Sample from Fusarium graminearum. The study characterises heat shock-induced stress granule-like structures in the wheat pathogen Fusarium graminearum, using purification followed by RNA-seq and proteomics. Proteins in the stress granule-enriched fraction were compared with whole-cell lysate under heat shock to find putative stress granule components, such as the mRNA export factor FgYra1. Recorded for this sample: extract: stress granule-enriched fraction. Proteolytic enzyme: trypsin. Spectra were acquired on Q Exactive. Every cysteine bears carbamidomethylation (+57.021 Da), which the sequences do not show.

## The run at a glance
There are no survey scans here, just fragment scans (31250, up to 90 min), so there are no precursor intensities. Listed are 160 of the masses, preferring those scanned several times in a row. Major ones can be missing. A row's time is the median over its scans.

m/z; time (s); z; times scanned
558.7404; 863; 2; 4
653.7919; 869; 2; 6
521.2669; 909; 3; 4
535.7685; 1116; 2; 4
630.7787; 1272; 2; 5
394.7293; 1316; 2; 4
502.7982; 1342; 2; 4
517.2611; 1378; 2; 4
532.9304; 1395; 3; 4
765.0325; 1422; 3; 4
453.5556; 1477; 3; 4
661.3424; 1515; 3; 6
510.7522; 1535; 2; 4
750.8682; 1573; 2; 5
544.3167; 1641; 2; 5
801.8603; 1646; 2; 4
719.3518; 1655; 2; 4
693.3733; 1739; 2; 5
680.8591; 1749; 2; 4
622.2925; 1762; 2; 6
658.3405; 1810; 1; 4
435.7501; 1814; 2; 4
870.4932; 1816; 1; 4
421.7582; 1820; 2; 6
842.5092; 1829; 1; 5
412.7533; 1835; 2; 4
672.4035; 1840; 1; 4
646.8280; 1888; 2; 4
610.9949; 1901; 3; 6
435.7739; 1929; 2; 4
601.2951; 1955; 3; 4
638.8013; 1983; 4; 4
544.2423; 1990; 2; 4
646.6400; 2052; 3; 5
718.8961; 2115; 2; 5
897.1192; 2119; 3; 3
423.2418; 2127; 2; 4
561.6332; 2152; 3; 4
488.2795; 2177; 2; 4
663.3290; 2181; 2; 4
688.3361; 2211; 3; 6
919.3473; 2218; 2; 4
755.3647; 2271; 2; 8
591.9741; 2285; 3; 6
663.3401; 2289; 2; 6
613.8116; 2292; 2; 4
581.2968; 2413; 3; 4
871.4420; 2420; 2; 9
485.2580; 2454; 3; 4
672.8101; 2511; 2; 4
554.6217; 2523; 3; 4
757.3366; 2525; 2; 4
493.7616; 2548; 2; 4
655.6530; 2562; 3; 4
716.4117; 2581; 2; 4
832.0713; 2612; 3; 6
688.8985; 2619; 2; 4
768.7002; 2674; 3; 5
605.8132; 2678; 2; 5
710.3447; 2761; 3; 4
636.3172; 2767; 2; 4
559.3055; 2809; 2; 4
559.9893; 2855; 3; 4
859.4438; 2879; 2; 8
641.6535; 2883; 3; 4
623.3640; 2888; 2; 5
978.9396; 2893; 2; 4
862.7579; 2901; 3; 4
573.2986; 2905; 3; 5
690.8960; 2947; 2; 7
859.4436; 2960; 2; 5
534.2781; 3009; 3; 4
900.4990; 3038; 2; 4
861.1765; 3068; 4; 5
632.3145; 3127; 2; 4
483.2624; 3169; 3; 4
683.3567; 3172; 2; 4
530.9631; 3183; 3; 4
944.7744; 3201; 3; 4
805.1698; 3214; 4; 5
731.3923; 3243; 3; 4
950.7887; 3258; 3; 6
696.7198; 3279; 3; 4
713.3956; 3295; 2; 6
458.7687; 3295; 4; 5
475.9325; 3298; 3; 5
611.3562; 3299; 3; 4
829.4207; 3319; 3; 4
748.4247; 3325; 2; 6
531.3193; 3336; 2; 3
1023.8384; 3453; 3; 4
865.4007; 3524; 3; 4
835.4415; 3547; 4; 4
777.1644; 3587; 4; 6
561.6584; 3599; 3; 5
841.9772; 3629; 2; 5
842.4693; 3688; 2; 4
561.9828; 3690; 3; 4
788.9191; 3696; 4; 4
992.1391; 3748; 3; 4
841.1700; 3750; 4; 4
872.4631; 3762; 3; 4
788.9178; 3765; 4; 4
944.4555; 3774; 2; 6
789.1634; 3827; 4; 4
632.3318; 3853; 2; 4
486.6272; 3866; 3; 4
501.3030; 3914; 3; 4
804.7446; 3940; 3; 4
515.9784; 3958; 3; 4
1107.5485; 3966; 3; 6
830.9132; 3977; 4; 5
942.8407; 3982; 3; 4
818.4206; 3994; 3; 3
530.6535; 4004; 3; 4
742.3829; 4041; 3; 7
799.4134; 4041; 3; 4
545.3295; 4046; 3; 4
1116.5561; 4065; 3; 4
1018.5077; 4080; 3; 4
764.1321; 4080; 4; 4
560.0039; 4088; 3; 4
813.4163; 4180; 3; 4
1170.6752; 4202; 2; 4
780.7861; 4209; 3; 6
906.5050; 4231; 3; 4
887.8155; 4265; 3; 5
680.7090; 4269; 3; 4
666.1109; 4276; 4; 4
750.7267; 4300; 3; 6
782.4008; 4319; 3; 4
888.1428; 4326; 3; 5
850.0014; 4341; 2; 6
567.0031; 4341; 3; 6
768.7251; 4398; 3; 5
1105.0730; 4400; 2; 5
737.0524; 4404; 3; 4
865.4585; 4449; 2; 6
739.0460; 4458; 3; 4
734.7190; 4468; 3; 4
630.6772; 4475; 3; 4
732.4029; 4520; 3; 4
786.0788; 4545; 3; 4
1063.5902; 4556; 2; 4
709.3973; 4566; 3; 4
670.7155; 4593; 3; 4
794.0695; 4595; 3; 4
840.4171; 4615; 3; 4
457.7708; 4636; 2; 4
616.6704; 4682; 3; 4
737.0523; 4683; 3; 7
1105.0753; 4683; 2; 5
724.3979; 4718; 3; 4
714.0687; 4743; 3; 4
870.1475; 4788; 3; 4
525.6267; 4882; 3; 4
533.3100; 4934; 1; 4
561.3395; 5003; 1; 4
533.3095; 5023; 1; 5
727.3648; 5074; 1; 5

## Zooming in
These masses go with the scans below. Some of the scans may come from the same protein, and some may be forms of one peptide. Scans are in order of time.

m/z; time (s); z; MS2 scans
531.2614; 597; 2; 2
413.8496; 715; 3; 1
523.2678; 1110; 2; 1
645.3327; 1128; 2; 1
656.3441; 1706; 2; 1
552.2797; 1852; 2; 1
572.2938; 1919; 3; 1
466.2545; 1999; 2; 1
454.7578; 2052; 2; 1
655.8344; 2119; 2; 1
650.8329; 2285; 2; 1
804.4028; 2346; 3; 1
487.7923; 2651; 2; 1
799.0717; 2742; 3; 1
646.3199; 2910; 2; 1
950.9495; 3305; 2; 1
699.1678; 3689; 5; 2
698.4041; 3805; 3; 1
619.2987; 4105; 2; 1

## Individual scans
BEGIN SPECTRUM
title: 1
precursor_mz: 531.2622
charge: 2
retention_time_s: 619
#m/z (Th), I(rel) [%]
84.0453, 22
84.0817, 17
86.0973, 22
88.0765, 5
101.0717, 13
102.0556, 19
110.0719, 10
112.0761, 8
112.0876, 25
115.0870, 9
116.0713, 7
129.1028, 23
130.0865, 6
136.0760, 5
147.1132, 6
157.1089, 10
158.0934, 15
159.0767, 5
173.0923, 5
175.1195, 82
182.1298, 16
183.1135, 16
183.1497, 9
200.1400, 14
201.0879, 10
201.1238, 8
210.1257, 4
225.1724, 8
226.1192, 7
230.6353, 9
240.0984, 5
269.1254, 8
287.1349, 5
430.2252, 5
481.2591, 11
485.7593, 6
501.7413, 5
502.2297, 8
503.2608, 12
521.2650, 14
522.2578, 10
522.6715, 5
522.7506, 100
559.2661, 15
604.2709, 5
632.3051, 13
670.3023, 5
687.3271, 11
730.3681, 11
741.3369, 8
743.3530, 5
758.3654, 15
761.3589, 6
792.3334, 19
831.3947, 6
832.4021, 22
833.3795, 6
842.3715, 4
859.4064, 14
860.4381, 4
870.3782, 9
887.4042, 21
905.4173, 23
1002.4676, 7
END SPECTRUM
Ions assigned: 175.1195 (y1 +R), 792.3334 (y6), 905.4173 (y7 +L), 687.3271 (b5), 887.4042 (b7 +EA), 157.1089 (y1-H2O), 158.0934 (y1-NH3), 670.3023 (b5-NH3), 870.3782 (b7-NH3), 859.4064 (a7), 522.2578 (precursor-H2O²⁺), 522.7506 (precursor-NH3²⁺), 84.0453 (Imm-E-H2O), 86.0973 (Imm-L/I), 101.0717 (Imm-Q), 102.0556 (Imm-E), 112.0876 (Imm-R-NH3)
Potential peptides:
#1 RLEQCEAR (possible)
#2 RLEQCAER (unlikely)

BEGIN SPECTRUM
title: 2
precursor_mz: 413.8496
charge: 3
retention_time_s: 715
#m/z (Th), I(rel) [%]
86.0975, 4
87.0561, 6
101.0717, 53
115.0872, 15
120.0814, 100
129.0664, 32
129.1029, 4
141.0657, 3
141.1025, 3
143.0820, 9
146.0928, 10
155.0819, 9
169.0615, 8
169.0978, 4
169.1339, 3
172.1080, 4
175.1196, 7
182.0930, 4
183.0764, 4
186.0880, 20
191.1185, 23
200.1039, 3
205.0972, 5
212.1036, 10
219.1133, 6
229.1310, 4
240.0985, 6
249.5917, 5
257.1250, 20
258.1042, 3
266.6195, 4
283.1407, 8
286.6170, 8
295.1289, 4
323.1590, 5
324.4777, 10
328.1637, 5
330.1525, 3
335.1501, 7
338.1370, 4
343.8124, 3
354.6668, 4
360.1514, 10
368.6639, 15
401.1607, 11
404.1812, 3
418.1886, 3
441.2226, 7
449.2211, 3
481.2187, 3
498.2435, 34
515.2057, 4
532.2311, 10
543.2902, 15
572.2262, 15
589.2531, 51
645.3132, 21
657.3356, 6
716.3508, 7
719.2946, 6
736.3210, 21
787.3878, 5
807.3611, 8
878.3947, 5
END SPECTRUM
Ions assigned: none
Potential peptides: not identified

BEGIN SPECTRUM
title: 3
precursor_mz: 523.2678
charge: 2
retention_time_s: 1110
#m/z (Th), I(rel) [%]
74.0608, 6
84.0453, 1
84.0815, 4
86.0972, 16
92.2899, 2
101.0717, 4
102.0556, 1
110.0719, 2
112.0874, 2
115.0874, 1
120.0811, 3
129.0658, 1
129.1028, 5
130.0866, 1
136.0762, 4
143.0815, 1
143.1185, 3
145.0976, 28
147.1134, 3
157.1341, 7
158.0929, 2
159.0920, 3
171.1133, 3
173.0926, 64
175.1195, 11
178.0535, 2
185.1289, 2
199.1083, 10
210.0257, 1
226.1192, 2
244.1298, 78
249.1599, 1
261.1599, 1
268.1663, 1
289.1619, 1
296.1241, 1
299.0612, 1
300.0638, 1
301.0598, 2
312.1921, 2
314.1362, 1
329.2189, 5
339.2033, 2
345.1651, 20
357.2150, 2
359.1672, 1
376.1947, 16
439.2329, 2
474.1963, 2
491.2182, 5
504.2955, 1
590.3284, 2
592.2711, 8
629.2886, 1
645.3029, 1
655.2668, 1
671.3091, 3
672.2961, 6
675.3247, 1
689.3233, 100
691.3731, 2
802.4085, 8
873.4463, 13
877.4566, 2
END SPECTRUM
Ions assigned: 175.1195 (y1 +R), 689.3233 (y6), 345.1651 (y6²⁺), 802.4085 (y7 +L), 244.1298 (b2 +KD), 357.2150 (b3 +L), 158.0929 (y1-NH3), 671.3091 (y6-H2O), 672.2961 (y6-NH3), 226.1192 (b2-H2O), 339.2033 (b3-H2O), 329.2189 (a3), 115.0874 (internal AA-CO), 143.0815 (internal AA), 84.0453 (Imm-E-H2O), 84.0815 (Imm-K-NH3), 86.0972 (Imm-L/I), 101.0717 (Imm-Q), 102.0556 (Imm-E), 112.0874 (Imm-R-NH3)
Potential peptides:
#1 KDLDAAQER (likely)

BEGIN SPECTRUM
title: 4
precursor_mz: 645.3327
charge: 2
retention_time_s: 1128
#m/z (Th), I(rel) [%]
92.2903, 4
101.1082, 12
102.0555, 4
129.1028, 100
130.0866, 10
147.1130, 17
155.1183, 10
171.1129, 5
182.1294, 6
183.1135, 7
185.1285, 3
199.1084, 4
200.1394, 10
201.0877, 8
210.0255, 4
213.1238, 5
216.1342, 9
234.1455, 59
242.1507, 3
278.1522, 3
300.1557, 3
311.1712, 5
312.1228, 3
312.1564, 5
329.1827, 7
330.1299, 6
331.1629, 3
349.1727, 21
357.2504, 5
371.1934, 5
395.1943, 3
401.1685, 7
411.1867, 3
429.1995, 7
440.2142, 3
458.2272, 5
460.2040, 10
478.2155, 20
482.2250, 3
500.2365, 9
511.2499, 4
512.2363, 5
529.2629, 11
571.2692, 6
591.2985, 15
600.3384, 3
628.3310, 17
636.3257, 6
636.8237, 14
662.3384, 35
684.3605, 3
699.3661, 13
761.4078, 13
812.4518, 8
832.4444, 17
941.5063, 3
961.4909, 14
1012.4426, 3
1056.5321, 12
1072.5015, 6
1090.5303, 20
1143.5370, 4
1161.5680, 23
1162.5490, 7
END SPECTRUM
Ions assigned: 147.1130 (y1 +K), 234.1455 (y2 +S), 349.1727 (y3 +D), 478.2155 (y4 +E), 591.2985 (y5 +I), 662.3384 (y6 +A), 761.4078 (y7 +V), 832.4444 (y8 +A), 961.4909 (y9 +E), 1090.5303 (y10 +E), 1161.5680 (y11 +A), 200.1394 (b2 +KA), 329.1827 (b3 +E), 458.2272 (b4 +E), 529.2629 (b5 +A), 628.3310 (b6 +V), 699.3661 (b7 +A), 812.4518 (b8 +I), 941.5063 (b9 +E), 1056.5321 (b10 +D), 129.1028 (y1-H2O), 130.0866 (y1-NH3), 216.1342 (y2-H2O), 331.1629 (y3-H2O), 460.2040 (y4-H2O), 182.1294 (b2-H2O), 183.1135 (b2-NH3), 311.1712 (b3-H2O), 312.1564 (b3-NH3), 440.2142 (b4-H2O), 511.2499 (b5-H2O), 512.2363 (b5-NH3), 101.1082 (a1), 600.3384 (a6), 636.3257 (precursor-H2O²⁺), 636.8237 (precursor-NH3²⁺), 171.1129 (internal AV), 185.1285 (internal AI), 201.0877 (internal AE), 242.1507 (internal AVA), 300.1557 (internal EAV), 330.1299 (internal AEE), 371.1934 (internal EAVA), 401.1685 (internal AEEA), 429.1995 (internal EEAV), 102.0555 (Imm-E)
Potential peptides:
#1 KAEEAVAIEDSK (confident)

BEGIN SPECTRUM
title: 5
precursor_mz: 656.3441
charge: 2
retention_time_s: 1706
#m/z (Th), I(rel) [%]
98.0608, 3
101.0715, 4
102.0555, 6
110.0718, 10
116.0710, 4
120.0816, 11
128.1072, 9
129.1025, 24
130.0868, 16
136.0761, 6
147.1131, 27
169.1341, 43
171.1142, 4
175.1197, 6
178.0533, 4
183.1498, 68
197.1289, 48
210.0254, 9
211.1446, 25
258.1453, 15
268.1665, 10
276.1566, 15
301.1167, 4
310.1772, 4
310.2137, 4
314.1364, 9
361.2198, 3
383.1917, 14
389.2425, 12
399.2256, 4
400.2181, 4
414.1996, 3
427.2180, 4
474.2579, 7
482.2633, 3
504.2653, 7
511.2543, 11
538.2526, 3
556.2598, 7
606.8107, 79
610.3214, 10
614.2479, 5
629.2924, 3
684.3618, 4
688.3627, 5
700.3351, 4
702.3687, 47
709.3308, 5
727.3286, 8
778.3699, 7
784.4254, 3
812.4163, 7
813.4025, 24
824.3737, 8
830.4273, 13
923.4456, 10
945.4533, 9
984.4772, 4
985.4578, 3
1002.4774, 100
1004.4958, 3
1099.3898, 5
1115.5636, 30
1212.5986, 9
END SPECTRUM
Ions assigned: 147.1131 (y1 +K), 276.1566 (y2 +E), 389.2425 (y3 +I), 504.2653 (y4 +D), 702.3687 (y6 +PT), 830.4273 (y7 +Q), 945.4533 (y8 +D), 1002.4774 (y9 +G), 1115.5636 (y10 +I), 606.8107 (y11²⁺ +P), 197.1289 (b2 +VP), 310.2137 (b3 +I), 482.2633 (b5 +GD), 610.3214 (b6 +Q), 923.4456 (b9 +PTD), 129.1025 (y1-H2O), 130.0868 (y1-NH3), 258.1453 (y2-H2O), 684.3618 (y6-H2O), 812.4163 (y7-H2O), 813.4025 (y7-NH3), 985.4578 (y9-NH3), 169.1341 (a2), 171.1142 (internal IG), 183.1498 (internal PI-CO), 211.1446 (internal PI), 268.1665 (internal PIG), 301.1167 (internal GDQ), 314.1364 (internal PTD), 383.1917 (internal PIGD), 414.1996 (internal IGDQ), 427.2180 (internal PTDI), 511.2543 (internal PIGDQ), 556.2598 (internal PTDIE), 101.0715 (Imm-Q), 102.0555 (Imm-E)
Potential peptides:
#1 VPIGDQPTDIEK (confident)

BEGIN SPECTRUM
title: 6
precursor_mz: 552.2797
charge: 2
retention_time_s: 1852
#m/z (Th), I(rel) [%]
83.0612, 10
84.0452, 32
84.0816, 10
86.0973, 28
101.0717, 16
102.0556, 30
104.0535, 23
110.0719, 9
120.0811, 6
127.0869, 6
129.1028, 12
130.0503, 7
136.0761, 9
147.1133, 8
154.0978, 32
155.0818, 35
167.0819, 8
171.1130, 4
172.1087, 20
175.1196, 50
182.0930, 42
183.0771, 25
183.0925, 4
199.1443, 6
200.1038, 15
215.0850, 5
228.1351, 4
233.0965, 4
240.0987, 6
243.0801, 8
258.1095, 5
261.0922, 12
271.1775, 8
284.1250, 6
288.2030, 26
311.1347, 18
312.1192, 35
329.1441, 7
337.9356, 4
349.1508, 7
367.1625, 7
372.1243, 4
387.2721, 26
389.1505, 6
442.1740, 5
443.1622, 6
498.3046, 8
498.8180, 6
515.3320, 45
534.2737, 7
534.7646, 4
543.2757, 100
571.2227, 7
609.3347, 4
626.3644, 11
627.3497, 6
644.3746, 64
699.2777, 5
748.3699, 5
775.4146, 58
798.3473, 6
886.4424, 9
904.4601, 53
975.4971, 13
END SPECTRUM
Ions assigned: 175.1196 (y1 +R), 288.2030 (y2 +L), 387.2721 (y3 +V), 515.3320 (y4 +Q), 644.3746 (y5 +E), 775.4146 (y6 +M), 904.4601 (y7 +E), 975.4971 (y8 +A), 200.1038 (b2 +QA), 329.1441 (b3 +E), 271.1775 (y2-NH3), 498.3046 (y4-NH3), 626.3644 (y5-H2O), 627.3497 (y5-NH3), 886.4424 (y7-H2O), 182.0930 (b2-H2O), 183.0771 (b2-NH3), 311.1347 (b3-H2O), 312.1192 (b3-NH3), 442.1740 (b4-H2O), 443.1622 (b4-NH3), 571.2227 (b5-H2O), 699.2777 (b6-H2O), 798.3473 (b7-H2O), 101.0717 (a1), 172.1087 (a2), 543.2757 (precursor-H2O²⁺), 228.1351 (internal QV), 233.0965 (internal EM-CO), 240.0987 (internal EQ-H2O), 243.0801 (internal EM-H2O), 258.1095 (internal EQ), 261.0922 (internal EM), 389.1505 (internal MEQ), 84.0452 (Imm-E-H2O), 86.0973 (Imm-L/I), 102.0556 (Imm-E), 104.0535 (Imm-M)
Potential peptides:
#1 QAEMEQVLR (confident)

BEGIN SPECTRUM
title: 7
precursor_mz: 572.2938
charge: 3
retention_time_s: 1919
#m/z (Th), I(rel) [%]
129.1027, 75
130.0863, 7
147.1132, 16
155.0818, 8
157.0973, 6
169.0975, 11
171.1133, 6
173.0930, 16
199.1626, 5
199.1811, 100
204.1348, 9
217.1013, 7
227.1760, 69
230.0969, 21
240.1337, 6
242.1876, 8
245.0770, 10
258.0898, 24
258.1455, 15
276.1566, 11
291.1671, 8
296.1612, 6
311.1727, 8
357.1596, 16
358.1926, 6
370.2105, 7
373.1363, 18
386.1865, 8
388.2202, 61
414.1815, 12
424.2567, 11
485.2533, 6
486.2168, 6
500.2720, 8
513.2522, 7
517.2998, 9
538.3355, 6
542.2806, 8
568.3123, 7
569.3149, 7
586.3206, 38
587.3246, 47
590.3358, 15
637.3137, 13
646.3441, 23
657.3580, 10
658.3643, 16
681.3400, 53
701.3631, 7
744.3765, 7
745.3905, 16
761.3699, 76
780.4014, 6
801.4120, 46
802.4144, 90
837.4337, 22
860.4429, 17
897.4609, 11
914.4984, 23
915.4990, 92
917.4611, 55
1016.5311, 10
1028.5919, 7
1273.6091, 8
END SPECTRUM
Ions assigned: 147.1132 (y1 +K), 276.1566 (y2 +E), 517.2998 (y4 +QL), 646.3441 (y5 +E), 761.3699 (y6 +D), 860.4429 (y7 +V), 917.4611 (y8 +G), 1016.5311 (y9 +V), 1273.6091 (y11 +PC), 637.3137 (y11²⁺), 701.3631 (y12²⁺ +K), 129.1027 (y1-H2O), 130.0863 (y1-NH3), 258.1455 (y2-H2O), 500.2720 (y4-NH3), 296.1612 (b3-H2O), 424.2567 (b4-H2O), 681.3400 (b6-H2O), 837.4337 (b8-H2O), 173.0930 (a2), 357.1596 (internal PCV), 373.1363 (internal DEQ), 386.1865 (internal KPC), 414.1815 (internal PCVG), 485.2533 (internal KPCV), 513.2522 (internal PCVGV)
Potential peptides:
#1 EALKPCVGVDEQLEK (confident)
Probably co-isolated: ILIGSAPTPSGK, charge 2, m/z 570.83; its peaks: 204.1348 (y2), 227.1760 (b2), 291.1671 (y3), 388.2202 (y4), 586.3206 (y6), 657.3580 (y7), 801.4120 (y9), 914.4984 (y10)

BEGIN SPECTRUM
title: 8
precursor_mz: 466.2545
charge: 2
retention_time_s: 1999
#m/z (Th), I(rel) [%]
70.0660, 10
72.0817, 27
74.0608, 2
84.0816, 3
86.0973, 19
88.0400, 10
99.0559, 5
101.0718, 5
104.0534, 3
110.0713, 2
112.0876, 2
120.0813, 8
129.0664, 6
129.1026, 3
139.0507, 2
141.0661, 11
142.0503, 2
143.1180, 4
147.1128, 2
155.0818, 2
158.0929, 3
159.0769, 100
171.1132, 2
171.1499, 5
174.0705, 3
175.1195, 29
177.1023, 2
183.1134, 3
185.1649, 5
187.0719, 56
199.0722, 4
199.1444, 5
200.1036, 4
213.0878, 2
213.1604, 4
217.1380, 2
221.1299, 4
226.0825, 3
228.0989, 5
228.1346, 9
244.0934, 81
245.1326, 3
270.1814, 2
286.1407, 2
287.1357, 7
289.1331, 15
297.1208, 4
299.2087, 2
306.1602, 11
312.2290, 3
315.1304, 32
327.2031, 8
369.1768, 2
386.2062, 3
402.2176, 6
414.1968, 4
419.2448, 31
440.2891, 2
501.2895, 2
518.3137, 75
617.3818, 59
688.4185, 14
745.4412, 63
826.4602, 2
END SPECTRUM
Ions assigned: 175.1195 (y1 +R), 306.1602 (y2 +M), 419.2448 (y3 +I), 518.3137 (y4 +V), 617.3818 (y5 +V), 688.4185 (y6 +A), 745.4412 (y7 +G), 187.0719 (b2 +DA), 244.0934 (b3 +G), 315.1304 (b4 +A), 414.1968 (b5 +V), 158.0929 (y1-NH3), 289.1331 (y2-NH3), 402.2176 (y3-NH3), 501.2895 (y4-NH3), 226.0825 (b3-H2O), 297.1208 (b4-H2O), 88.0400 (a1), 159.0769 (a2), 287.1357 (a4), 386.2062 (a5), 101.0718 (internal AG-CO), 129.0664 (internal AG), 143.1180 (internal AV-CO), 171.1132 (internal AV), 171.1499 (internal VV-CO), 185.1649 (internal VI-CO), 199.1444 (internal VV), 200.1036 (internal AGA), 213.1604 (internal VI), 217.1380 (internal IM-CO), 228.1346 (internal GAV), 245.1326 (internal IM), 270.1814 (internal AVV), 312.2290 (internal VVI), 327.2031 (internal GAVV), 72.0817 (Imm-V), 86.0973 (Imm-L/I), 104.0534 (Imm-M), 112.0876 (Imm-R-NH3)
Potential peptides:
#1 DAGAVVIMR (confident)

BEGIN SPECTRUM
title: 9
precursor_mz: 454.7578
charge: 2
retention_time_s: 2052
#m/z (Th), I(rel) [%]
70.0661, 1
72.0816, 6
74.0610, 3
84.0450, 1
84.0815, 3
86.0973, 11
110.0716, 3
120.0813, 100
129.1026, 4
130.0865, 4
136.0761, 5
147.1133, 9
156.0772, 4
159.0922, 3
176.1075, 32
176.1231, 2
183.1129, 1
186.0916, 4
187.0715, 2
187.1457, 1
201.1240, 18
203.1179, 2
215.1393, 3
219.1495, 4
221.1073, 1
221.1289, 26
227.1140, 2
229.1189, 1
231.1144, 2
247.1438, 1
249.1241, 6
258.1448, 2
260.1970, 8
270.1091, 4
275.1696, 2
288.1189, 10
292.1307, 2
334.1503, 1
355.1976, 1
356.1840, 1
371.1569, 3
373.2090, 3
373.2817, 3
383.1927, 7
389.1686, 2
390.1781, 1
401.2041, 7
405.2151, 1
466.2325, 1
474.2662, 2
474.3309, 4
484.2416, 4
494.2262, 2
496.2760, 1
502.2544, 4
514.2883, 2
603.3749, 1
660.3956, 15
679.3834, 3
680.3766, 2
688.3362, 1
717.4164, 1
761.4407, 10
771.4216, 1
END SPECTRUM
Ions assigned: 147.1133 (y1 +K), 260.1970 (y2 +I), 373.2817 (y3 +L), 474.3309 (y4 +T), 603.3749 (y5 +E), 660.3956 (y6 +G), 761.4407 (y7 +T), 249.1241 (b2 +FT), 129.1026 (y1-H2O), 130.0865 (y1-NH3), 231.1144 (b2-H2O), 221.1289 (a2), 187.0715 (internal GE), 187.1457 (internal TL-CO), 215.1393 (internal TL), 270.1091 (internal TGE-H2O), 288.1189 (internal TGE), 389.1686 (internal TGET), 401.2041 (internal GETL), 74.0610 (Imm-T), 84.0450 (Imm-E-H2O), 84.0815 (Imm-K-NH3), 86.0973 (Imm-L/I), 120.0813 (Imm-F)
Potential peptides:
#1 FTGETLIK (confident)

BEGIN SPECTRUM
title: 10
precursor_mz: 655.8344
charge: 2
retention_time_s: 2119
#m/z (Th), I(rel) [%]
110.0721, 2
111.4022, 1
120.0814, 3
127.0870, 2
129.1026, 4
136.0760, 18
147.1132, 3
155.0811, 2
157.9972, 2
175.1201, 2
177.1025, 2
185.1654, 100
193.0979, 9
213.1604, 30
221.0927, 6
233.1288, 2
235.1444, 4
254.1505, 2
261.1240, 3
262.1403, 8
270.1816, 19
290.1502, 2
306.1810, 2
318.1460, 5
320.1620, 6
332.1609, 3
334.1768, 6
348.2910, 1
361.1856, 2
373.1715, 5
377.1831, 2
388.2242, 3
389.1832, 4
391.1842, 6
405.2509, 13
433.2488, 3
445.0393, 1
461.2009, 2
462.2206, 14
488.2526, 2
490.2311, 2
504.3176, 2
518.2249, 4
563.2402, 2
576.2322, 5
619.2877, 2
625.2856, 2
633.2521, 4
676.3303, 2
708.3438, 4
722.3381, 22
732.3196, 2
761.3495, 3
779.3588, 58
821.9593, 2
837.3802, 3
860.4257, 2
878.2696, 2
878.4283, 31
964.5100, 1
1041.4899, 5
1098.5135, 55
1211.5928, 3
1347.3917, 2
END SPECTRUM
Ions assigned: 147.1132 (y1 +K), 262.1403 (y2 +D), 391.1842 (y3 +E), 462.2206 (y4 +A), 625.2856 (y5 +Y), 722.3381 (y6 +P), 779.3588 (y7 +G), 878.4283 (y8 +V), 1041.4899 (y9 +Y), 1098.5135 (y10 +G), 1211.5928 (y11 +I), 213.1604 (b2 +VI), 270.1816 (b3 +G), 433.2488 (b4 +Y), 129.1026 (y1-H2O), 373.1715 (y3-H2O), 761.3495 (y7-H2O), 185.1654 (a2), 405.2509 (a4), 127.0870 (internal GP-CO), 155.0811 (internal GP), 193.0979 (internal GY-CO), 221.0927 (internal GY), 233.1288 (internal PY-CO), 254.1505 (internal VGP), 261.1240 (internal PY), 318.1460 (internal GPY), 320.1620 (internal GYV), 332.1609 (internal PYA), 334.1768 (internal IGY), 377.1831 (internal GYVG), 389.1832 (internal GPYA), 461.2009 (internal PYAE), 576.2322 (internal PYAED), 136.0760 (Imm-Y)
Potential peptides:
#1 VIGYVGPYAEDK (confident)

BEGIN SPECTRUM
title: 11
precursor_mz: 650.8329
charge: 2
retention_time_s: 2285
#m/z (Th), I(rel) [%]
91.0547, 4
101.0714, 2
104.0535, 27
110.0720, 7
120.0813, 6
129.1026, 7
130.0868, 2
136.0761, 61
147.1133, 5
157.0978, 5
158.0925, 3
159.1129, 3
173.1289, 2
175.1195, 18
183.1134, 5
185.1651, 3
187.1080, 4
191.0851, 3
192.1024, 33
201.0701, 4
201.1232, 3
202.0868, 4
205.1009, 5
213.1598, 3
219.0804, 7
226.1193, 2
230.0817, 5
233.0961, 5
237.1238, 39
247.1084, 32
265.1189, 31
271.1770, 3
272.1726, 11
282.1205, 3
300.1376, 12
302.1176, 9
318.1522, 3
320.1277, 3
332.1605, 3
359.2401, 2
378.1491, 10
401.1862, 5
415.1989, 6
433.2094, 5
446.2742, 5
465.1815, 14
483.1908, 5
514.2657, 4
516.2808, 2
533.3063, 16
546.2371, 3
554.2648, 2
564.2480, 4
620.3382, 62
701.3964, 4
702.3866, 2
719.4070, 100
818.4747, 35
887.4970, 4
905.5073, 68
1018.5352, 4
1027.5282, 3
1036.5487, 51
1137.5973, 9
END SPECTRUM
Ions assigned: 175.1195 (y1 +R), 359.2401 (y3 +AL), 446.2742 (y4 +S), 533.3063 (y5 +S), 620.3382 (y6 +S), 719.4070 (y7 +V), 818.4747 (y8 +V), 905.5073 (y9 +S), 1036.5487 (y10 +M), 1137.5973 (y11 +T), 265.1189 (b2 +YT), 483.1908 (b4 +MS), 158.0925 (y1-NH3), 271.1770 (y2-NH3), 516.2808 (y5-NH3), 701.3964 (y7-H2O), 702.3866 (y7-NH3), 887.4970 (y9-H2O), 1018.5352 (y10-H2O), 247.1084 (b2-H2O), 378.1491 (b3-H2O), 465.1815 (b4-H2O), 564.2480 (b5-H2O), 237.1238 (a2), 159.1129 (internal SV-CO), 187.1080 (internal SV), 191.0851 (internal MS-CO), 201.0701 (internal MS-H2O), 205.1009 (internal TM-CO), 219.0804 (internal MS), 233.0961 (internal TM), 302.1176 (internal TMS-H2O), 320.1277 (internal TMS), 104.0535 (Imm-M), 136.0761 (Imm-Y)
Potential peptides:
#1 YTMSVVSSSALR (confident)

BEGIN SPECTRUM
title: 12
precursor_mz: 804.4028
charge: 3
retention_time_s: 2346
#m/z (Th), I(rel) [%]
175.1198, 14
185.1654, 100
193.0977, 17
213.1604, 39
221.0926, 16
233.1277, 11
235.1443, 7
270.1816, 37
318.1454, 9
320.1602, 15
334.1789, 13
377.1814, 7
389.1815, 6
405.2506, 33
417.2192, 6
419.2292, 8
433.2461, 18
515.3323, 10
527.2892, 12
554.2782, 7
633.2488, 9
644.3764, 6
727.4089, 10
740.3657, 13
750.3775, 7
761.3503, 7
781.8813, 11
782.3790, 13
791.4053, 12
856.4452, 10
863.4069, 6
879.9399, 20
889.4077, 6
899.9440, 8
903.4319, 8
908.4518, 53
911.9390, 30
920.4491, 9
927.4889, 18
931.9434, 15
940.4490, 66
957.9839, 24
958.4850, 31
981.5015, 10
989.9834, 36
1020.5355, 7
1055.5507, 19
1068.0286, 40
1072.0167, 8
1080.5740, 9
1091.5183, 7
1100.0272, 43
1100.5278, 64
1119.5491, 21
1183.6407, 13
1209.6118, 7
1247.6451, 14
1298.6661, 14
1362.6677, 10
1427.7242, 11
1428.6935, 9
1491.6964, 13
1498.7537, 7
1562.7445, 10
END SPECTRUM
Relative to scan 10, the neutral mass is about 1100.53 Da heavier. Recurring here: scan 10's b2, b3 and b4. Moved by the same mass: that scan's y1 to 1247.6451 (y10 here), y2 to 1362.6677 (y11 here), y4 to 1562.7445 (y13 here).
Ions assigned: 175.1198 (y1 +R), 515.3323 (y4 +QVL), 644.3764 (y5 +E), 791.4053 (y6 +M[+15.9949]), 920.4491 (y7 +E), 1119.5491 (y9 +QA), 1247.6451 (y10 +K), 1362.6677 (y11 +D), 1562.7445 (y13 +AE), 781.8813 (y13²⁺), 863.4069 (y14²⁺ +Y), 911.9390 (y15²⁺ +P), 940.4490 (y16²⁺ +G), 989.9834 (y17²⁺ +V), 1100.0272 (y19²⁺ +GY), 213.1604 (b2 +VI), 270.1816 (b3 +G), 433.2461 (b4 +Y), 727.4089 (y6-CH4SO), 903.4319 (y7-NH3), 927.4889 (y8-CH4SO), 1055.5507 (y9-CH4SO), 1183.6407 (y10-CH4SO), 1298.6661 (y11-CH4SO), 1427.7242 (y12-CH4SO), 1498.7537 (y13-CH4SO), 879.9399 (y15-CH4SO²⁺), 908.4518 (y16-CH4SO²⁺), 931.9434 (y16-NH3²⁺), 957.9839 (y17-CH4SO²⁺), 1068.0286 (y19-CH4SO²⁺), 1091.5183 (y19-NH3²⁺), 185.1654 (a2), 405.2506 (a4), 193.0977 (internal GY-CO), 221.0926 (internal GY), 318.1454 (internal GPY), 320.1602 (internal GYV), 334.1789 (internal IGY), 377.1814 (internal GYVG), 389.1815 (internal GPYA), 782.3790 (y13²⁺ M+1), 958.4850 (y17-CH4SO²⁺ M+1), 1100.5278 (y19²⁺ M+1)
Potential peptides:
#1 VIGYVGPYAEDKQAEM[+15.9949]EQVLR (confident)

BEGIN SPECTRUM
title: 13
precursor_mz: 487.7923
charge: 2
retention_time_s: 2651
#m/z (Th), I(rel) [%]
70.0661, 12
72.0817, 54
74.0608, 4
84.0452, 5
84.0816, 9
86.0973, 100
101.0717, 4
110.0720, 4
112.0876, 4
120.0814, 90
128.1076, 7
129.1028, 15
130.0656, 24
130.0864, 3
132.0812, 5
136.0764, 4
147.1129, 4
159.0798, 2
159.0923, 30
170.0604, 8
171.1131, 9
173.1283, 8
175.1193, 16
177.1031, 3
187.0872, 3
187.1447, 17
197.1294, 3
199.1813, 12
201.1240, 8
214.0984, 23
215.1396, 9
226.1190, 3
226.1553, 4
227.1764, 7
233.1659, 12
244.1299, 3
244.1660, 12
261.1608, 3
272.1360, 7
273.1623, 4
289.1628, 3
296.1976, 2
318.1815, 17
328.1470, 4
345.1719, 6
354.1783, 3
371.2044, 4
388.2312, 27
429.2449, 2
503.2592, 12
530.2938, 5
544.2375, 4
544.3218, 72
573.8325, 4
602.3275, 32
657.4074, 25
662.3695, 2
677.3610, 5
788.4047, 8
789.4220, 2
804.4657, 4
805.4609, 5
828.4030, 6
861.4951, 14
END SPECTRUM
Ions assigned: 175.1193 (y1 +R), 289.1628 (y2 +N), 388.2312 (y3 +V), 544.3218 (y5 +GV), 657.4074 (y6 +I), 861.4951 (y8 +GF), 171.1131 (b2 +LG), 318.1815 (b3 +F), 272.1360 (y2-NH3), 371.2044 (y3-NH3), 233.1659 (internal FI-CO), 261.1608 (internal FI), 72.0817 (Imm-V), 86.0973 (Imm-L/I), 112.0876 (Imm-R-NH3), 120.0814 (Imm-F)
Potential peptides:
#1 LGFIGVVNR (confident)

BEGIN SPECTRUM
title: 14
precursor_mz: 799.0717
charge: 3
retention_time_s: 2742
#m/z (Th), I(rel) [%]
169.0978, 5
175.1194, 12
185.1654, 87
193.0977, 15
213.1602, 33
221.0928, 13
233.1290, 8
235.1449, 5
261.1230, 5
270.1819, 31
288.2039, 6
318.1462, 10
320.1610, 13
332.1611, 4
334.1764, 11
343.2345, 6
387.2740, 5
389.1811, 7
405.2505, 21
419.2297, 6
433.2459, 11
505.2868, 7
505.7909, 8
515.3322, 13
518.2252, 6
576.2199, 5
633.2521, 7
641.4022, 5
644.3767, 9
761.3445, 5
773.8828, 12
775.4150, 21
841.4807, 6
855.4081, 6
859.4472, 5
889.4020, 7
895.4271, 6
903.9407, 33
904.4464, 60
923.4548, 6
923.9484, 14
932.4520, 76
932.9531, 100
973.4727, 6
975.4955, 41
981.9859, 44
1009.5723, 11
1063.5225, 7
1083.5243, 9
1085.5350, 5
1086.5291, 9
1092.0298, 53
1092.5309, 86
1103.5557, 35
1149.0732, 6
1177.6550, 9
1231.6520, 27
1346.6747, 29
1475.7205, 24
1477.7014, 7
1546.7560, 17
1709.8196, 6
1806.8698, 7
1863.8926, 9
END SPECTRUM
Against scan 12, this peptide measures about 15.99 Da lighter. Shared peaks include scan 12's b2, b3, b4, y1, y4 and y5. Moved by the same mass: that scan's y6 to 775.4150, y9 to 1103.5557, y10 to 1231.6520, y11 to 1346.6747, y13 to 1546.7560.
Ions assigned: 175.1194 (y1 +R), 288.2039 (y2 +L), 387.2740 (y3 +V), 515.3322 (y4 +Q), 644.3767 (y5 +E), 775.4150 (y6 +M), 975.4955 (y8 +AE), 1103.5557 (y9 +Q), 1231.6520 (y10 +K), 1346.6747 (y11 +D), 1475.7205 (y12 +E), 1546.7560 (y13 +A), 773.8828 (y13²⁺), 1709.8196 (y14 +Y), 855.4081 (y14²⁺), 1806.8698 (y15 +P), 903.9407 (y15²⁺), 1863.8926 (y16 +G), 932.4520 (y16²⁺), 981.9859 (y17²⁺ +V), 1063.5225 (y18²⁺ +Y), 1092.0298 (y19²⁺ +G), 213.1602 (b2 +VI), 270.1819 (b3 +G), 433.2459 (b4 +Y), 1085.5350 (y9-H2O), 1086.5291 (y9-NH3), 895.4271 (y15-NH3²⁺), 923.4548 (y16-H2O²⁺), 973.4727 (y17-NH3²⁺), 1083.5243 (y19-NH3²⁺), 185.1654 (a2), 405.2505 (a4), 193.0977 (internal GY-CO), 221.0928 (internal GY), 233.1290 (internal PY-CO), 261.1230 (internal PY), 318.1462 (internal GPY), 320.1610 (internal GYV), 332.1611 (internal PYA), 334.1764 (internal IGY), 389.1811 (internal GPYA), 904.4464 (y15²⁺ M+1), 932.9531 (y16²⁺ M+1), 1092.5309 (y19²⁺ M+1)
Potential peptides:
#1 VIGYVGPYAEDKQAEMEQVLR (confident)

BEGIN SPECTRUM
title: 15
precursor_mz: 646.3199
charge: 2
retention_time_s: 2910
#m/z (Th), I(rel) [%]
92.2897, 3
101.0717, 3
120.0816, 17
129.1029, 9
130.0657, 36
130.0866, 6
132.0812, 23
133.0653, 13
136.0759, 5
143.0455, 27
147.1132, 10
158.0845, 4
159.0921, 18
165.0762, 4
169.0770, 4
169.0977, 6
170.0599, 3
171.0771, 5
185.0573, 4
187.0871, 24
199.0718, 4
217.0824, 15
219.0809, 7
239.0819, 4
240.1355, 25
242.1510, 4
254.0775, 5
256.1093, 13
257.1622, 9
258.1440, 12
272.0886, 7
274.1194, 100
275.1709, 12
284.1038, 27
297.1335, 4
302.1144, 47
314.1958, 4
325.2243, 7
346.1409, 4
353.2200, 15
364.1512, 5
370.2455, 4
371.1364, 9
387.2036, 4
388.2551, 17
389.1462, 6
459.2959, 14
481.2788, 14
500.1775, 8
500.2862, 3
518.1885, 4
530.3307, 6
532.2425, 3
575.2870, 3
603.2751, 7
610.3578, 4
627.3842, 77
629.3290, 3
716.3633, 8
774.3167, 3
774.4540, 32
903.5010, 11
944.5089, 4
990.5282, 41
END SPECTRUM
Ions assigned: 147.1132 (y1 +K), 275.1709 (y2 +Q), 388.2551 (y3 +L), 459.2959 (y4 +A), 530.3307 (y5 +A), 627.3842 (y6 +P), 314.1958 (y6²⁺), 774.4540 (y7 +F), 903.5010 (y8 +E), 990.5282 (y9 +S), 302.1144 (b2 +DW), 389.1462 (b3 +S), 518.1885 (b4 +E), 129.1029 (y1-H2O), 130.0866 (y1-NH3), 257.1622 (y2-H2O), 258.1440 (y2-NH3), 370.2455 (y3-H2O), 610.3578 (y6-NH3), 284.1038 (b2-H2O), 371.1364 (b3-H2O), 500.1775 (b4-H2O), 274.1194 (a2), 169.0977 (internal PA), 199.0718 (internal SE-H2O), 217.0824 (internal SE), 240.1355 (internal PAA), 242.1510 (internal LQ), 346.1409 (internal SEF-H2O), 353.2200 (internal PAAL), 364.1512 (internal SEF), 387.2036 (internal FPAA), 481.2788 (internal PAALQ), 101.0717 (Imm-Q), 120.0816 (Imm-F), 159.0921 (Imm-W)
Potential peptides:
#1 DWSEFPAALQK (confident)

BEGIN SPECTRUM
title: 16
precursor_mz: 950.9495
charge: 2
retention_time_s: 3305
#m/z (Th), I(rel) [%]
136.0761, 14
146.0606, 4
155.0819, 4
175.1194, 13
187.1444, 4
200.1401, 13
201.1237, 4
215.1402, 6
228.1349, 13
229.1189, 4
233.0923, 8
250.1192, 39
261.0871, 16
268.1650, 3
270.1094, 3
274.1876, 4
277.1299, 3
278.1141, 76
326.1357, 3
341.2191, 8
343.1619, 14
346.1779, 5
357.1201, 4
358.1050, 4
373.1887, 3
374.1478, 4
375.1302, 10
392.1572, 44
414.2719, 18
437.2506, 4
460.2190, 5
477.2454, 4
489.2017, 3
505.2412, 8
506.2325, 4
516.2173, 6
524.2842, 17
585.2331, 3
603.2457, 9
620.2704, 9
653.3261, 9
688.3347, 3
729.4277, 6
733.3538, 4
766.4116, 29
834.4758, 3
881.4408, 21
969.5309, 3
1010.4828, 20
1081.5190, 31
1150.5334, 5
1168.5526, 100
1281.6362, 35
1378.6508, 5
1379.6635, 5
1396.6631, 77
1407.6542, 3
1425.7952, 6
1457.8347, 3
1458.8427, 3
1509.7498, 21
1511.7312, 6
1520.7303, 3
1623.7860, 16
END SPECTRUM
Ions assigned: 175.1194 (y1 +R), 274.1876 (y2 +V), 437.2506 (y3 +Y), 524.2842 (y4 +S), 653.3261 (y5 +E), 766.4116 (y6 +L), 881.4408 (y7 +D), 1010.4828 (y8 +E), 1081.5190 (y9 +A), 1168.5526 (y10 +S), 1281.6362 (y11 +I), 1396.6631 (y12 +D), 1509.7498 (y13 +I), 1623.7860 (y14 +N), 278.1141 (b2 +NY), 392.1572 (b3 +N), 505.2412 (b4 +I), 620.2704 (b5 +D), 733.3538 (b6 +I), 1150.5334 (y10-H2O), 1378.6508 (y12-H2O), 261.0871 (b2-NH3), 374.1478 (b3-H2O), 375.1302 (b3-NH3), 603.2457 (b5-NH3), 250.1192 (a2), 477.2454 (a4), 200.1401 (internal NI-CO), 201.1237 (internal IS), 228.1349 (internal NI), 229.1189 (internal ID), 343.1619 (internal NID), 136.0761 (Imm-Y), 1379.6635 (y12-H2O M+1)
Potential peptides:
#1 NYNIDISAEDLESYVR (confident)

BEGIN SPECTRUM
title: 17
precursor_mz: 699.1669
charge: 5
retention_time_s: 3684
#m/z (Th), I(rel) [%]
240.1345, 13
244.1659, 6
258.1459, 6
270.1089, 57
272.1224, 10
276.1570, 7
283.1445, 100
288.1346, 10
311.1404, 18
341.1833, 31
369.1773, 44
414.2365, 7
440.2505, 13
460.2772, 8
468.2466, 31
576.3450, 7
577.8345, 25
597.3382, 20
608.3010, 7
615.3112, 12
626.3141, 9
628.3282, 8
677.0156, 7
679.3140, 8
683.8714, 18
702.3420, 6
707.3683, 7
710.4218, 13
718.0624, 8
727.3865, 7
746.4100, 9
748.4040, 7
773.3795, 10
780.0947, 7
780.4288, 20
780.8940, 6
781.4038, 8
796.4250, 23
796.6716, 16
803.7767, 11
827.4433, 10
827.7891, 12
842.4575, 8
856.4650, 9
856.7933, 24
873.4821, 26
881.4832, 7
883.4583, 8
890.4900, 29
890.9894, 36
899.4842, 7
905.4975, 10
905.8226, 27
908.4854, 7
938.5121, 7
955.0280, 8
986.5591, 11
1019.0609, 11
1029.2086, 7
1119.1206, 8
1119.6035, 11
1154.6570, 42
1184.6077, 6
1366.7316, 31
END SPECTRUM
Ions assigned: 276.1570 (y2 +EK), 460.2772 (y4 +AL), 597.3382 (y5 +H), 710.4218 (y6 +L), 873.4821 (y7 +Y), 986.5591 (y8 +I), 1154.6570 (y10 +PA), 577.8345 (y10²⁺), 1366.7316 (y12 +PD), 683.8714 (y12²⁺), 890.4900 (y16²⁺), 1019.0609 (y18²⁺ +EK), 1119.1206 (y20²⁺ +SL), 746.4100 (y20³⁺), 780.0947 (y21³⁺ +T), 803.7767 (y22³⁺ +A), 827.4433 (y23³⁺ +A), 856.4650 (y24³⁺ +S), 905.4975 (y25³⁺ +F), 938.5121 (y26³⁺ +V), 311.1404 (b2 +YF), 679.3140 (b6), 258.1459 (y2-H2O), 881.4832 (y16-H2O²⁺), 283.1445 (a2), 270.1089 (internal PGD), 341.1833 (internal KPD), 369.1773 (internal PGDV), 414.2365 (internal KPTS), 468.2466 (internal PGDVV), 626.3141 (internal PTSKPD), 856.7933 (y24³⁺ M+1), 890.9894 (y16²⁺ M+1)
Potential peptides:
#1 YFPGDVVFSAATSLEKPTSKPDPAIYLHALEK (confident)

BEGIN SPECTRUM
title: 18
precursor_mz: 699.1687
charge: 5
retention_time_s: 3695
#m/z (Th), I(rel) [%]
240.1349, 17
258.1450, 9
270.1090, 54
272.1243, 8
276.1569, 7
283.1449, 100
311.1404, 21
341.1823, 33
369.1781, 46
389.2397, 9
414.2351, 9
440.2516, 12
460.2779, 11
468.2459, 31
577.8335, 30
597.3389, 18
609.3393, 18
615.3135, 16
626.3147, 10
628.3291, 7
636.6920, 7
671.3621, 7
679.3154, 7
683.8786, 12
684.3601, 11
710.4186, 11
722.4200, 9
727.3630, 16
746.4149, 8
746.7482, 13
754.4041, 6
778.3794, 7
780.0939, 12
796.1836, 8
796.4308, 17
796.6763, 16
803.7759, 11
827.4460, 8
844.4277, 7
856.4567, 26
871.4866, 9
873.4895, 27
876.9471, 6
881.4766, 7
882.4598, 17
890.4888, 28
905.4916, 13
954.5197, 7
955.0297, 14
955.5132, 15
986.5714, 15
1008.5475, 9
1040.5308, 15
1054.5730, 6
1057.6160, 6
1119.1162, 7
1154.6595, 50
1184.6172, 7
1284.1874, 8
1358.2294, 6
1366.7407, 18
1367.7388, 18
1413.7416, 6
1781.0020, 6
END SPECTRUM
Same precursor as scan 17 and at about the same time. Shared peaks include scan 17's y16²⁺, y20²⁺, y20³⁺, y21³⁺, y22³⁺, y23³⁺, y24³⁺ and y25³⁺.
Ions assigned: 276.1569 (y2 +EK), 389.2397 (y3 +L), 460.2779 (y4 +A), 597.3389 (y5 +H), 710.4186 (y6 +L), 873.4895 (y7 +Y), 986.5714 (y8 +I), 1057.6160 (y9 +A), 1154.6595 (y10 +P), 577.8335 (y10²⁺), 1366.7407 (y12 +PD), 683.8786 (y12²⁺), 890.4888 (y16²⁺), 636.6920 (y17³⁺ +K), 1119.1162 (y20²⁺ +SLE), 746.4149 (y20³⁺), 780.0939 (y21³⁺ +T), 803.7759 (y22³⁺ +A), 827.4460 (y23³⁺ +A), 1284.1874 (y24²⁺ +S), 856.4567 (y24³⁺), 905.4916 (y25³⁺ +F), 311.1404 (b2 +YF), 679.3154 (b6), 778.3794 (b7 +V), 258.1450 (y2-H2O), 881.4766 (y16-H2O²⁺), 283.1449 (a2), 270.1090 (internal PGD), 272.1243 (internal GDV), 341.1823 (internal KPD), 369.1781 (internal PGDV), 414.2351 (internal KPTS), 468.2459 (internal PGDVV), 615.3135 (internal PGDVVF), 626.3147 (internal PTSKPD), 746.7482 (y20³⁺ M+1), 1367.7388 (y12 M+1)
Potential peptides:
#1 YFPGDVVFSAATSLEKPTSKPDPAIYLHALEK (confident)

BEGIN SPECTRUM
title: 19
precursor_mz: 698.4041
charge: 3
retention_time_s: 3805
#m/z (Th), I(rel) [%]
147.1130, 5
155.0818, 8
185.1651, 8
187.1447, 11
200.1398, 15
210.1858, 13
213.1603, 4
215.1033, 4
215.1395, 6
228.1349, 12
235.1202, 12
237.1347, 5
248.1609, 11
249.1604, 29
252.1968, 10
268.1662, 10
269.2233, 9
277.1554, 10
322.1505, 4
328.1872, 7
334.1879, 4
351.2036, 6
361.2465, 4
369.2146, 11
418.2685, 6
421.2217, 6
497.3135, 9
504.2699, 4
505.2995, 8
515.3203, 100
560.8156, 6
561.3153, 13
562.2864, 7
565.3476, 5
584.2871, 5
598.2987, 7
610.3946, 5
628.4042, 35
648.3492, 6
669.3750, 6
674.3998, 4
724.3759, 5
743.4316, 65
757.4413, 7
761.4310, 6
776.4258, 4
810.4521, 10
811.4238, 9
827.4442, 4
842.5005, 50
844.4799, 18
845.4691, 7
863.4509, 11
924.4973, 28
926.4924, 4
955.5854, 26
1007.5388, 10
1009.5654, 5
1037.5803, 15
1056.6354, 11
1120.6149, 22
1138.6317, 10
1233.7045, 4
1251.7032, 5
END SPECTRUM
Ions assigned: 147.1130 (y1 +K), 248.1609 (y2 +T), 361.2465 (y3 +L), 418.2685 (y4 +G), 515.3203 (y5 +P), 628.4042 (y6 +L), 743.4316 (y7 +D), 842.5005 (y8 +V), 955.5854 (y9 +L), 1056.6354 (y10 +T), 277.1554 (b2 +IY), 598.2987 (b5 +SPH), 810.4521 (b7 +VL), 924.4973 (b8 +N), 1037.5803 (b9 +L), 1138.6317 (b10 +T), 1251.7032 (b11 +L), 497.3135 (y5-H2O), 610.3946 (y6-H2O), 1120.6149 (b10-H2O), 560.8156 (b10-H2O²⁺), 1233.7045 (b11-H2O), 249.1604 (a2), 155.0818 (internal PG), 185.1651 (internal VL-CO), 187.1447 (internal LT-CO), 200.1398 (internal LN-CO), 213.1603 (internal VL), 215.1033 (internal VD), 215.1395 (internal LT), 228.1349 (internal LN), 235.1202 (internal PH), 237.1347 (internal HV), 268.1662 (internal LPG), 322.1505 (internal SPH), 328.1872 (internal LVD), 334.1879 (internal PHV), 369.2146 (internal PGLT), 421.2217 (internal SPHV), 561.3153 (internal PHVLN), 674.3998 (internal PHVLNL)
Potential peptides:
#1 IYSPHVLNLTLVDLPGLTK (confident)

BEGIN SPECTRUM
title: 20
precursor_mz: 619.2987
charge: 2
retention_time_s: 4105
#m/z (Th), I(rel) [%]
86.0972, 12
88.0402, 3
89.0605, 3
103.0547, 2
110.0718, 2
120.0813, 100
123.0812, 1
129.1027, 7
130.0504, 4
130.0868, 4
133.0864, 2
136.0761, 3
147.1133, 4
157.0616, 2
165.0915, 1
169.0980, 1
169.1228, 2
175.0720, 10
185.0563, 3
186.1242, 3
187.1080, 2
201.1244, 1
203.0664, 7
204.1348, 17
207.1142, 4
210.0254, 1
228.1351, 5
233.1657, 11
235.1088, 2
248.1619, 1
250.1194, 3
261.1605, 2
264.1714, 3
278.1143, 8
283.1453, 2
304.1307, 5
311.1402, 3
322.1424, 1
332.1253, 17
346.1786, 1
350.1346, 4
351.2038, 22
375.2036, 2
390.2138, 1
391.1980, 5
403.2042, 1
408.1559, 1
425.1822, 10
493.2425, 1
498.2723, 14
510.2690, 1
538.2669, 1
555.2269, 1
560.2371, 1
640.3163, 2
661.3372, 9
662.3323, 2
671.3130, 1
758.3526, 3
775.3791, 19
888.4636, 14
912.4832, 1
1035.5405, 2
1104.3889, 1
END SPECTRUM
Ions assigned: 147.1133 (y1 +K), 204.1348 (y2 +G), 351.2038 (y3 +F), 498.2723 (y4 +F), 661.3372 (y5 +Y), 775.3791 (y6 +N), 888.4636 (y7 +L), 1035.5405 (y8 +F), 203.0664 (b2 +DS), 350.1346 (b3 +F), 129.1027 (y1-H2O), 130.0868 (y1-NH3), 186.1242 (y2-H2O), 187.1080 (y2-NH3), 758.3526 (y6-NH3), 185.0563 (b2-H2O), 332.1253 (b3-H2O), 560.2371 (b5-NH3), 88.0402 (a1), 175.0720 (a2), 322.1424 (a3), 207.1142 (internal SF-CO), 228.1351 (internal LN), 233.1657 (internal FL-CO), 235.1088 (internal SF), 250.1194 (internal NY-CO), 261.1605 (internal FL), 278.1143 (internal NY), 283.1453 (internal YF-CO), 311.1402 (internal YF), 375.2036 (internal FLN), 391.1980 (internal LNY), 425.1822 (internal NYF), 538.2669 (internal FLNY), 86.0972 (Imm-L/I), 120.0813 (Imm-F), 136.0761 (Imm-Y)
Potential peptides:
#1 DSFLNYFFGK (confident)

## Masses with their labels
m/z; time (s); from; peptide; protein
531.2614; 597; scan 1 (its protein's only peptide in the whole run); RLEQCEAR (only a guess); G domain-containing protein (A0A9N8NMU1), if the peptide is right (rests on one peptide)
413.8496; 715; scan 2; not assigned; -
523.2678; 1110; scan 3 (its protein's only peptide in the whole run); KDLDAAQER (uncertain); Uncharacterized protein (A0A8H3JT98), if the peptide is right (rests on one peptide)
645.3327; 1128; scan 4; KAEEAVAIEDSK; Phosphoglycolate phosphatase (A0A4U9EVJ6)
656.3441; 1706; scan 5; VPIGDQPTDIEK; dynamin GTPase (A0A4U9EZ83)
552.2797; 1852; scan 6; QAEMEQVLR; Phosphoglycolate phosphatase (A0A4U9EVJ6)
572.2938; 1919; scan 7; EALKPCVGVDEQLEK; Phosphoglycolate phosphatase (A0A4U9EVJ6)
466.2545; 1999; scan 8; DAGAVVIMR; Phosphoglycolate phosphatase (A0A4U9EVJ6)
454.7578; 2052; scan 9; FTGETLIK; Phosphoglycolate phosphatase (A0A4U9EVJ6)
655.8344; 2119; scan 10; VIGYVGPYAEDK; Phosphoglycolate phosphatase (A0A4U9EVJ6)
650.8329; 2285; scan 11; YTMSVVSSSALR; Phosphoglycolate phosphatase (A0A4U9EVJ6)
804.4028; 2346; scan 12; VIGYVGPYAEDKQAEM[+15.9949]EQVLR; Phosphoglycolate phosphatase (A0A4U9EVJ6)
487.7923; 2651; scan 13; LGFIGVVNR; dynamin GTPase (A0A4U9EZ83)
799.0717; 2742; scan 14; VIGYVGPYAEDKQAEMEQVLR; Phosphoglycolate phosphatase (A0A4U9EVJ6)
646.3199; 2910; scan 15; DWSEFPAALQK; Phosphoglycolate phosphatase (A0A4U9EVJ6)
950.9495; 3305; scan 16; NYNIDISAEDLESYVR; Phosphoglycolate phosphatase (A0A4U9EVJ6)
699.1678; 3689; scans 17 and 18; YFPGDVVFSAATSLEKPTSKPDPAIYLHALEK; Phosphoglycolate phosphatase (A0A4U9EVJ6)
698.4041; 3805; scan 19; IYSPHVLNLTLVDLPGLTK; dynamin GTPase (A0A4U9EZ83)
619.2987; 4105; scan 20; DSFLNYFFGK; dynamin GTPase (A0A4U9EZ83)

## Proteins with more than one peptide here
- Scans 4, 6, 7, 8, 9, 10, 11, 12, 14, 15, 16, 17 and 18: 11 peptides of Phosphoglycolate phosphatase (FUG_LOCUS89395, A0A4U9EVJ6, Gibberella zeae). These scans cover residues 43-50, 67-82, 94-108, 115-126, 140-171, 175-186 and 199-239 of its 245 residues.
- Scans 5, 13, 19 and 20: 4 peptides of dynamin GTPase (FUG_LOCUS580596, A0A4U9EZ83, Gibberella zeae). These scans cover residues 144-174, 249-257 and 634-643 of its 813 residues.